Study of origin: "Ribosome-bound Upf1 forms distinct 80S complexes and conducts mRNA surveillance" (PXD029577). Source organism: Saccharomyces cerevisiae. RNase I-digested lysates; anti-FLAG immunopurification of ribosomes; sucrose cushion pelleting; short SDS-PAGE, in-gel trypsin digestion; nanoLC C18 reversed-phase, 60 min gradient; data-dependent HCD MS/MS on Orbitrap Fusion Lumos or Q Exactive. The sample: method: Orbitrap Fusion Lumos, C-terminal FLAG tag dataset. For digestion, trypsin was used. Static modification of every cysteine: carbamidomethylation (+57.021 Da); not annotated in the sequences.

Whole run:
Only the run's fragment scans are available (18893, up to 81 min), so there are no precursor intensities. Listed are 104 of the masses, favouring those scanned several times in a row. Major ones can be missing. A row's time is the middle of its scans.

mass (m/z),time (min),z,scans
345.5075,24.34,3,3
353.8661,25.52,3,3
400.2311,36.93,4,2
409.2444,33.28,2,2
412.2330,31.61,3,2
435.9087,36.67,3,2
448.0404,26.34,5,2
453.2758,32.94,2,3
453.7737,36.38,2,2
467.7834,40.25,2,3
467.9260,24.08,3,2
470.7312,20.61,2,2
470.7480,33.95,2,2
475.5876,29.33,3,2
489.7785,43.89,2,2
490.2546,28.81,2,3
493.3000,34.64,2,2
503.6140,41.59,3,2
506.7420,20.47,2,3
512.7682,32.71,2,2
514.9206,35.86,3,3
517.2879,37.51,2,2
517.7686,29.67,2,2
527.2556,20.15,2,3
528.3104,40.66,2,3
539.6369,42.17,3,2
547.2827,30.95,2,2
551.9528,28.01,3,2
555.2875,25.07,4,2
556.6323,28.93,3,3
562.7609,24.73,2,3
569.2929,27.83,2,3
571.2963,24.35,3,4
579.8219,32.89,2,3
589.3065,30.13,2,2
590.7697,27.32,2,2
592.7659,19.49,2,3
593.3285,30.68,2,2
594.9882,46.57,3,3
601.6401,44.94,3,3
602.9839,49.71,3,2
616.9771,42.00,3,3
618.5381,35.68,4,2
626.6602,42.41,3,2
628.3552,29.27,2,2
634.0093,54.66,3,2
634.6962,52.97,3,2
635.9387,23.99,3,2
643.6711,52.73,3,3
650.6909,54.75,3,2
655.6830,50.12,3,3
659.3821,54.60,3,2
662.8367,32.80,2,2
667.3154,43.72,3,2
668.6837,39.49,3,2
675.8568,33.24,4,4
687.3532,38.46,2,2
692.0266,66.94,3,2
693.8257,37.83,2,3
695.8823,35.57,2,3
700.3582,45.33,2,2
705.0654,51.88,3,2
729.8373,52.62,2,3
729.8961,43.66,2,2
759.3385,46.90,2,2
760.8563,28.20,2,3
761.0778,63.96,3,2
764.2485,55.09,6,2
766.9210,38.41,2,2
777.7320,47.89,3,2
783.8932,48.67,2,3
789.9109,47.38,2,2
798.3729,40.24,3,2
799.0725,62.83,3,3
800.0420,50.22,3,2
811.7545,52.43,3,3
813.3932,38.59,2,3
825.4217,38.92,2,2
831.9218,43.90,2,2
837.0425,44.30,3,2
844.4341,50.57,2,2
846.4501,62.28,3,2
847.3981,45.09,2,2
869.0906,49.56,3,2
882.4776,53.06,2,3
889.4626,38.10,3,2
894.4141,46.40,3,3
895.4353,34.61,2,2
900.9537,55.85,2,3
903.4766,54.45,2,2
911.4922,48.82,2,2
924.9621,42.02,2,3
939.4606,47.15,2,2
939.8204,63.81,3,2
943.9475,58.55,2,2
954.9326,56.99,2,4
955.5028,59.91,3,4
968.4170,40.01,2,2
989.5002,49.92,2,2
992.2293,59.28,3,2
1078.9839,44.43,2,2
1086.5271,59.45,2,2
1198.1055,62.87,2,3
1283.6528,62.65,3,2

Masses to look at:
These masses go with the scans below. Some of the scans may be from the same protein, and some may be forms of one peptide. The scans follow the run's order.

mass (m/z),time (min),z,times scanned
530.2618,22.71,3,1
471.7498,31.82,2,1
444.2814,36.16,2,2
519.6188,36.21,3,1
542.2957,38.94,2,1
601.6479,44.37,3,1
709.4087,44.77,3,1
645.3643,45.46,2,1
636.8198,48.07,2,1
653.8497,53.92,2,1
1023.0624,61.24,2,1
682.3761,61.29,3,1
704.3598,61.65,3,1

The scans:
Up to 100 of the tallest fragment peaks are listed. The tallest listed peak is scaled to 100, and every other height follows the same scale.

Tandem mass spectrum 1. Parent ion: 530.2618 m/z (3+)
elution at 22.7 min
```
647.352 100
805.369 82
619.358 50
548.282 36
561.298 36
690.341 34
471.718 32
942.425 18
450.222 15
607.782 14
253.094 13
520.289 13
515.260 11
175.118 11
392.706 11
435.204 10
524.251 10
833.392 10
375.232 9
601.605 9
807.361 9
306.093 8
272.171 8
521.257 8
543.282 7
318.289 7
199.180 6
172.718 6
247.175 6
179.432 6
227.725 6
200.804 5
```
Interpretation: RDYLVHDEGEISR
Confidence in the match: 99%
Protein: Small ribosomal subunit protein uS17m (MRPS17, Q03246)
Peak assignments: {"y1": 175.118, "int(HD)": 253.094, "y3": 375.232, "b6 2+": 392.706, "b3": 435.204, "b7 2+": 450.222, "y8 2+": 471.718, "a4": 520.289, "y9 2+": 521.257, "p-H2O 3+": 524.251, "y5-H2O": 543.282, "b4": 548.282, "y5": 561.298, "b10 2+": 607.782, "a5": 619.358, "b5": 647.352, "y6": 690.341, "y7": 805.369, "y8": 942.425}

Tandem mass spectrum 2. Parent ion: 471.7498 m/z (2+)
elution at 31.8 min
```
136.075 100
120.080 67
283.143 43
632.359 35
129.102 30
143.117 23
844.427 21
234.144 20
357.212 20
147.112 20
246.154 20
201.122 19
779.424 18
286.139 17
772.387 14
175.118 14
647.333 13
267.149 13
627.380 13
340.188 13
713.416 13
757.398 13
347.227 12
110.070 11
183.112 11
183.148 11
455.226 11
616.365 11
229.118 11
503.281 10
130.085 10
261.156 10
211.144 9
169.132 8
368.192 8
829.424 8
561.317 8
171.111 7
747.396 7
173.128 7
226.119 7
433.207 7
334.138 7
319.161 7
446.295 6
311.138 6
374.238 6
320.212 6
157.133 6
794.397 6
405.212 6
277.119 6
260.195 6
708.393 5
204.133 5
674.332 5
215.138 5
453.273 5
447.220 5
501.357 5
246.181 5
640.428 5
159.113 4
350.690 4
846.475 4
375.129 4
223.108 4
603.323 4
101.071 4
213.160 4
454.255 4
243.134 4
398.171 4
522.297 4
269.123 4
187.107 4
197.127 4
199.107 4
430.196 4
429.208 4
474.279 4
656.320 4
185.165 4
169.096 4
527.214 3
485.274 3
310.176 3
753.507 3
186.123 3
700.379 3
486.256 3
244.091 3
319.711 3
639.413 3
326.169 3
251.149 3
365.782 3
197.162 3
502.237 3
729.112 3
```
Interpretation: YFADVISK
Confidence in the match: 99%
Protein: U2 snRNP component HSH155 (HSH155, P49955)
Peak assignments: {"imm. F": 120.080, "y1-H2O": 129.102, "y1-NH3": 130.085, "imm. Y": 136.075, "y1": 147.112, "y4-NH3 2+": 215.138, "y2": 234.144, "a2": 283.143, "int(ADV)": 286.139, "b2": 311.138, "int(FAD)": 334.138, "y3": 347.227, "int(FADV)": 433.207, "y4": 446.295, "y5": 561.317, "y6": 632.359, "y7": 779.424}

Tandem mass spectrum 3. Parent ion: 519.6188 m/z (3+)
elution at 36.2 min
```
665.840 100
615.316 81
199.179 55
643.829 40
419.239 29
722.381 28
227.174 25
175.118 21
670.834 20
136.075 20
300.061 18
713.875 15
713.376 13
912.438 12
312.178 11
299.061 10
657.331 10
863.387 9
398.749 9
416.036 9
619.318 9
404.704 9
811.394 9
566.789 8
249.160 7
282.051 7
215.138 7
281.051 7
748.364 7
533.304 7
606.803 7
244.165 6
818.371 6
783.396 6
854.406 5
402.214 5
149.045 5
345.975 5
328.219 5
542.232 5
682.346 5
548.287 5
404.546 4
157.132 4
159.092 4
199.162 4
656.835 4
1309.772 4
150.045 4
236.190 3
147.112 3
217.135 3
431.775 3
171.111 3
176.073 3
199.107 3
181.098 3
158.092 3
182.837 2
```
Interpretation: LLTPLRDEAEPFR
Confidence in the match: 99%
Protein: U2 snRNP component HSH155 (HSH155, P49955)
Peak assignments: {"y1-NH3": 158.092, "int(TP-CO)": 171.111, "y1": 175.118, "int(TP-H2O)": 181.098, "int(TP)": 199.107, "a2": 199.179, "int(LT)": 215.138, "b2": 227.174, "b3": 328.219, "y3-NH3": 402.214, "y3": 419.239, "y9 2+": 566.789, "y10-NH3 2+": 606.803, "y10 2+": 615.316, "y5": 619.318, "y11-H2O 2+": 656.835, "y11-NH3 2+": 657.331, "y11 2+": 665.840, "int(PLRDEA)": 682.346, "y12-H2O 2+": 713.376, "y12-H2O 2+ 13C": 713.875, "y12 2+": 722.381, "y6": 748.364, "y7": 863.387}

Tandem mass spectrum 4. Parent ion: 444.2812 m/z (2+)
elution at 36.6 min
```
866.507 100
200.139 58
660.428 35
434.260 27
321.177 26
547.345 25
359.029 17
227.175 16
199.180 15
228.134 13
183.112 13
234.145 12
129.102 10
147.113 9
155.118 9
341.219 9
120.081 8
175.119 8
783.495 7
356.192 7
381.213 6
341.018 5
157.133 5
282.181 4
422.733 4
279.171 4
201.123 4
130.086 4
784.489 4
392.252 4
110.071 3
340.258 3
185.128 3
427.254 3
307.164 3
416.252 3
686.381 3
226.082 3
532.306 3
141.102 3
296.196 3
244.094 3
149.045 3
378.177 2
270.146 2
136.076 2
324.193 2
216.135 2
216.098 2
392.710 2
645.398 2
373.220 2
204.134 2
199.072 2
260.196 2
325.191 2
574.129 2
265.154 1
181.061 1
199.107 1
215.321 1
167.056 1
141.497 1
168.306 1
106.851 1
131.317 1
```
Interpretation: NLLILSSK
Confidence in the match: 99%
Protein: Exocyst complex component SEC10 (SEC10, Q06245)
Peak assignments: {"y1-H2O": 129.102, "y1-NH3": 130.086, "y1": 147.113, "int(LS-H2O)": 183.112, "int(LL-CO)": 199.180, "a2": 200.139, "int(LS)": 201.123, "y2-H2O": 216.135, "int(LL)": 227.175, "b2": 228.134, "y2": 234.145, "y3": 321.177, "b3-NH3": 324.193, "int(LLI)": 340.258, "b3": 341.219, "y4-H2O": 416.252, "y4": 434.260, "y5": 547.345, "y6": 660.428}

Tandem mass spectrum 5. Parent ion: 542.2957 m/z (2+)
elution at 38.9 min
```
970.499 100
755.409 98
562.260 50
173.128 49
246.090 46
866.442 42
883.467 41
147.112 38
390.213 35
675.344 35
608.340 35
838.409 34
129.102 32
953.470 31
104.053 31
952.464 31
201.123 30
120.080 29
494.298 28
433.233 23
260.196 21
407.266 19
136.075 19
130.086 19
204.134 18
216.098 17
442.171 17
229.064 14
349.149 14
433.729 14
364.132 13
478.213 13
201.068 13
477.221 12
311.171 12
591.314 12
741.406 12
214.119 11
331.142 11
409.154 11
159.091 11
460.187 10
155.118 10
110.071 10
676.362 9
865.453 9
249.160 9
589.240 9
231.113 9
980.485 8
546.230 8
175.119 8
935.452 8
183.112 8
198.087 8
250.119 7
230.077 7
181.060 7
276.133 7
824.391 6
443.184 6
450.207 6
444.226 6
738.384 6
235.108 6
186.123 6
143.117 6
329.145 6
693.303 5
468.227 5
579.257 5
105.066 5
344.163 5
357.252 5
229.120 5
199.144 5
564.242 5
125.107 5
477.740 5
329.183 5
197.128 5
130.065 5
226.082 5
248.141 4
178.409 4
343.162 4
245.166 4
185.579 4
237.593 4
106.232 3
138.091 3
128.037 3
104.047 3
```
Interpretation: LSQFNSFLK
Confidence in the match: 99%
Protein: Exocyst complex component SEC10 (SEC10, Q06245)
Peak assignments: {"imm. F": 120.080, "y1-H2O": 129.102, "y1-NH3": 130.086, "y1": 147.112, "a2": 173.128, "b2-H2O": 183.112, "int(SQ-H2O)": 198.087, "b2": 201.123, "int(SQ)": 216.098, "int(SF)": 235.108, "int(QF-CO)": 248.141, "y2": 260.196, "int(QF)": 276.133, "b3-H2O": 311.171, "b3": 329.183, "int(FNS-H2O)": 331.142, "int(FNS)": 349.149, "y3": 407.266, "y7-H2O 2+": 433.233, "y7-NH3 2+": 433.729, "y4": 494.298, "y5-NH3": 591.314, "y5": 608.340, "y6-NH3": 738.384, "y6": 755.409, "b7": 824.391, "y7-H2O": 865.453, "y7-NH3": 866.442, "y7": 883.467, "y8-NH3": 953.470, "y8": 970.499}
Likely interfering peptide: MNYLGDWGK (2+), giving y2 204.134, b2 246.090, y3 390.213, b3 409.154, y5 562.260, b5 579.257, y6 675.344, y7 838.409

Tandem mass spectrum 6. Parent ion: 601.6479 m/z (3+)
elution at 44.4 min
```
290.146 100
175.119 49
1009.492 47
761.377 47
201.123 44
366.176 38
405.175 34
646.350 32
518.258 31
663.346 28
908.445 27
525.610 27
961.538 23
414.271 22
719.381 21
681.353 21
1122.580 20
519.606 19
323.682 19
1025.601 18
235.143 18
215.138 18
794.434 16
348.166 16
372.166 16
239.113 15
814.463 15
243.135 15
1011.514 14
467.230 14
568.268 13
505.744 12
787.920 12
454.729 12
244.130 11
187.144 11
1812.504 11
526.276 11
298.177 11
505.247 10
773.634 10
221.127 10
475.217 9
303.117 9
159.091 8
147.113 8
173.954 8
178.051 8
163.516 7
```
Interpretation: DLHTTLLTFDKLDDR
Confidence in the match: 99%
Protein: Exocyst complex component SEC10 (SEC10, Q06245)
Peak assignments: {"y1": 175.119, "int(TL-CO)": 187.144, "a2": 201.123, "int(TL)": 215.138, "int(HT)": 239.113, "int(DK)": 244.130, "y2": 290.146, "y5 2+": 323.682, "b3-H2O": 348.166, "b3": 366.176, "y3": 405.175, "y7 2+": 454.729, "b4": 467.230, "y8 2+": 505.247, "y8 2+ 13C": 505.744, "y4": 518.258, "y13 3+": 525.610, "b5": 568.268, "y5": 646.350, "b6-H2O": 663.346, "b6": 681.353, "y12 2+": 719.381, "y6": 761.377, "y13 2+": 787.920, "b7": 794.434, "y7": 908.445, "y8": 1009.492, "y9": 1122.580}

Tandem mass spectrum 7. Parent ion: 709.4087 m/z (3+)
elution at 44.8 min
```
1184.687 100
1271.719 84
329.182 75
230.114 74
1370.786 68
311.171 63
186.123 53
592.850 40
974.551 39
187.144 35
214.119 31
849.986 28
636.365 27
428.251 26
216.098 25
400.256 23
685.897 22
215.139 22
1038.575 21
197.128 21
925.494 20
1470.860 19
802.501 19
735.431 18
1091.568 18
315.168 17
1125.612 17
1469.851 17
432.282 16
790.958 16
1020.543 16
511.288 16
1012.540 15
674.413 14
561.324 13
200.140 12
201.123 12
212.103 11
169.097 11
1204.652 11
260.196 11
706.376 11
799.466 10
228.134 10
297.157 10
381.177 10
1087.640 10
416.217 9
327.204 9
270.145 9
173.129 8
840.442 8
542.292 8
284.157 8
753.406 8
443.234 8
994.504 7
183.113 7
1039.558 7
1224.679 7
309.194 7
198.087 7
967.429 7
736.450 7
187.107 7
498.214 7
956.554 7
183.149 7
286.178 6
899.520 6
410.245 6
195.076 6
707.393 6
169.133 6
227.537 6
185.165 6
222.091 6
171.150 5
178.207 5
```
Interpretation: LTNVTQVVSPLGDKLETAIK
Confidence in the match: 99%
Protein: Exocyst complex component SEC10 (SEC10, Q06245)
Peak assignments: {"int(VS-H2O)": 169.097, "int(VT-CO)": 173.129, "int(VT-H2O)": 183.113, "int(NV-CO)": 186.123, "int(VS)": 187.107, "a2": 187.144, "b2-H2O": 197.128, "int(TN-H2O)": 198.087, "int(QV-CO)": 200.140, "int(VT)": 201.123, "int(TQ-H2O)": 212.103, "int(NV)": 214.119, "b2": 215.139, "int(TN)": 216.098, "int(QV)": 228.134, "int(TQ)": 230.114, "y2": 260.196, "int(VVS)": 286.178, "int(TNV-H2O)": 297.157, "b3-H2O": 311.171, "int(TNV)": 315.168, "int(QVV)": 327.204, "b3": 329.182, "a4": 400.256, "b4-H2O": 410.245, "b4": 428.251, "y4": 432.282, "b5-H2O": 511.288, "y5": 561.324, "y11 2+": 592.850, "y12 2+": 636.365, "y6": 674.413, "y13 2+": 685.897, "y14 2+": 735.431, "y15-NH3 2+": 790.958, "y15 2+": 799.466, "y7": 802.501, "y16 2+": 849.986, "y17 2+": 899.520, "b9-NH3": 925.494, "y9": 974.551, "y10": 1087.640, "y11": 1184.687, "y12": 1271.719, "y13": 1370.786, "y14": 1469.851, "y14 13C": 1470.860}

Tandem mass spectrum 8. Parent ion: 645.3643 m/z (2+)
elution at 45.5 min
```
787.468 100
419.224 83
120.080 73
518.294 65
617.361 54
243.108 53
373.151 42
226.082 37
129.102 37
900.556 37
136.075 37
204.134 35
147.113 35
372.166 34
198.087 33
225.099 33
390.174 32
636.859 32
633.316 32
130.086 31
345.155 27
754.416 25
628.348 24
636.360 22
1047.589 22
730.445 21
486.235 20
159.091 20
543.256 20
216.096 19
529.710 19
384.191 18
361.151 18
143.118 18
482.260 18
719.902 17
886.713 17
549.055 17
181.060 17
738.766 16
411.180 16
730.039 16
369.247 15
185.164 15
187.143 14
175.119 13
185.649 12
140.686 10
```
Interpretation: QNFLGLVVSQGK
Confidence in the match: 99%
Protein: Small ribosomal subunit protein uS17m (MRPS17, Q03246)
Peak assignments: {"imm. F": 120.080, "y1-H2O": 129.102, "y1-NH3": 130.086, "y1": 147.113, "int(SQ-H2O)": 198.087, "y2": 204.134, "int(SQ)": 216.096, "b2-H2O": 225.099, "b2-NH3": 226.082, "b2": 243.108, "int(GLVV)": 369.247, "b3-H2O": 372.166, "b3-NH3": 373.151, "b3": 390.174, "y4": 419.224, "b4-NH3": 486.235, "y5": 518.294, "b5-NH3": 543.256, "y6": 617.361, "p-H2O 2+": 636.360, "p-H2O 2+ 13C": 636.859, "y7": 730.445, "b7-H2O": 754.416, "y8": 787.468, "y9": 900.556}

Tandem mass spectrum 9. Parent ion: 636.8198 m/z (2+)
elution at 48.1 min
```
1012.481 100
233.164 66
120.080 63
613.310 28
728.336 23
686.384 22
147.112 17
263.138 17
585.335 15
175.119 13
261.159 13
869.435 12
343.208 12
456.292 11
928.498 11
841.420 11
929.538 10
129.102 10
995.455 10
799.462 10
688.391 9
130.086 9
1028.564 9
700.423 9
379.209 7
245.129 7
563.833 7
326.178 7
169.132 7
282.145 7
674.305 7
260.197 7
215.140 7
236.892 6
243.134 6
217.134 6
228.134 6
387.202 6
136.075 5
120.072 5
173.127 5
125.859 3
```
Interpretation: FIGNLDSFGFR
Confidence in the match: 99%
Protein: Ammonium transporter MEP1 (MEP1, P40260) (or a close relative)
Peak assignments: {"imm. F": 120.080, "y1": 175.119, "int(NL)": 228.134, "a2": 233.164, "b2": 261.159, "y3": 379.209, "y5": 613.310, "y6": 728.336, "y7": 841.420, "y9-NH3": 995.455, "y9": 1012.481}

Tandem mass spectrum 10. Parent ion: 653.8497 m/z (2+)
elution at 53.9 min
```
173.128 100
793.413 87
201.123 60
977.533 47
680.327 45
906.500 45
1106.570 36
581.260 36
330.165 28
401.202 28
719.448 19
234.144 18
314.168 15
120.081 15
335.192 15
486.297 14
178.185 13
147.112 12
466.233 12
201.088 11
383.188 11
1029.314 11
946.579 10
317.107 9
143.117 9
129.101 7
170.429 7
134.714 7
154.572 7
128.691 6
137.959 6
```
Interpretation: SLEAILVDMTSK
Confidence in the match: 99%
Protein: Exocyst complex component SEC10 (SEC10, Q06245)
Peak assignments: {"y1-H2O": 129.101, "y1": 147.112, "a2": 173.128, "int(EA)": 201.088, "b2": 201.123, "y2": 234.144, "int(LEA)": 314.168, "b3": 330.165, "y3": 335.192, "b4-H2O": 383.188, "b4": 401.202, "y4": 466.233, "y5": 581.260, "y6": 680.327, "y7": 793.413, "y8": 906.500, "y9": 977.533, "y10": 1106.570}

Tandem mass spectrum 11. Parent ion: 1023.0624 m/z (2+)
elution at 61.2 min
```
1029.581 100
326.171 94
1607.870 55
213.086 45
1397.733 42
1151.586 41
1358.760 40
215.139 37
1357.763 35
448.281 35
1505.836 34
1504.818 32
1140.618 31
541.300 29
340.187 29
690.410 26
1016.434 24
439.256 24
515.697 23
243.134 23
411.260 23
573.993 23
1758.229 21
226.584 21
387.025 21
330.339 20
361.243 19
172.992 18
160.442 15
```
Interpretation: ELANLFTVQPELLESLTK
Confidence in the match: 90%
Protein: Exocyst complex component SEC10 (SEC10, Q06245)
Peak assignments: {"a2": 215.139, "b2": 243.134, "int(PEL)": 340.187, "y3": 361.243, "y4": 448.281, "b5": 541.300, "y6": 690.410, "y9": 1029.581, "y10-NH3": 1140.618, "y12": 1357.763, "y12 13C": 1358.760, "y13": 1504.818}

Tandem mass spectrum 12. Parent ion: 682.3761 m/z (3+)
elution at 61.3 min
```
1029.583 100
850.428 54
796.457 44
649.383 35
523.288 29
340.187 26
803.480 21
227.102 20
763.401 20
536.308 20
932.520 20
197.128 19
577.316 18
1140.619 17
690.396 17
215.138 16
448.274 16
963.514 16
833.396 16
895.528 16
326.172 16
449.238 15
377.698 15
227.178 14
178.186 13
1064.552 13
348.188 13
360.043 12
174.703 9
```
The same neutral mass as scan 11, at another charge and at about the same time. Recurring here: that scan's y4, y6 and y9.
Interpretation: ELANLFTVQPELLESLTK
Confidence in the match: 90%
Protein: Exocyst complex component SEC10 (SEC10, Q06245)
Peak assignments: {"a2": 215.138, "int(FTV)": 348.188, "y4": 448.274, "b5-H2O": 523.288, "y5": 577.316, "y6": 690.396, "y7": 803.480, "y8": 932.520, "y9": 1029.583, "y10-NH3": 1140.619}

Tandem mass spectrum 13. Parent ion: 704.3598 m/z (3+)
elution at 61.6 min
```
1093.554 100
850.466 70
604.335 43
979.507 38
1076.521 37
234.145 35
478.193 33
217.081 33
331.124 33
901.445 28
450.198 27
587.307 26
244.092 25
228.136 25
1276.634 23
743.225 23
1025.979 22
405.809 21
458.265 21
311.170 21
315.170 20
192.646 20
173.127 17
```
Interpretation: TDNFLGGLTVNEFVQELSK
Confidence in the match: 90%
Protein: Exocyst complex component SEC10 (SEC10, Q06245)
Peak assignments: {"b2": 217.081, "int(VQ)": 228.136, "y2": 234.145, "int(NE)": 244.092, "b3": 331.124, "a4": 450.198, "y4-H2O": 458.265, "b4": 478.193, "y5-NH3": 587.307, "y5": 604.335, "y7": 850.466, "b9-H2O": 901.445, "y8": 979.507, "y9-NH3": 1076.521, "y9": 1093.554, "y11-NH3": 1276.634}

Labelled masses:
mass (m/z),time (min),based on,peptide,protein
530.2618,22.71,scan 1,RDYLVHDEGEISR,MRPS17
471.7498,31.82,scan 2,YFADVISK,HSH155
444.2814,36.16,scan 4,NLLILSSK,SEC10
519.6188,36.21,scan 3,LLTPLRDEAEPFR,HSH155
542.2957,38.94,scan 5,LSQFNSFLK,SEC10
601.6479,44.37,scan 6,DLHTTLLTFDKLDDR,SEC10
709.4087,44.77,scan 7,LTNVTQVVSPLGDKLETAIK,SEC10
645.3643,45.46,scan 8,QNFLGLVVSQGK,MRPS17
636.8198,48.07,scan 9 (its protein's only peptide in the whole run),FIGNLDSFGFR,MEP1 (or a close relative) (rests on one peptide)
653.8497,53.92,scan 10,SLEAILVDMTSK,SEC10
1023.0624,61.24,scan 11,ELANLFTVQPELLESLTK,SEC10
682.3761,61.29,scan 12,ELANLFTVQPELLESLTK,SEC10
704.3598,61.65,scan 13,TDNFLGGLTVNEFVQELSK,SEC10

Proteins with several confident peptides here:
- Scans 1 and 8: 2 peptides of Small ribosomal subunit protein uS17m (MRPS17, Q03246). These scans cover residues 4-15 and 41-53 of its 237 residues.
- Scans 2 and 3: 2 peptides of U2 snRNP component HSH155 (HSH155, P49955). These scans cover residues 143-150 and 522-534 of its 971 residues.
- Scans 4, 5, 6, 7, 10, 11, 12 and 13: 7 peptides of Exocyst complex component SEC10 (SEC10, Q06245). These scans cover residues 17-35, 119-153, 201-208, 442-453, 502-510 and 818-835 of its 871 residues.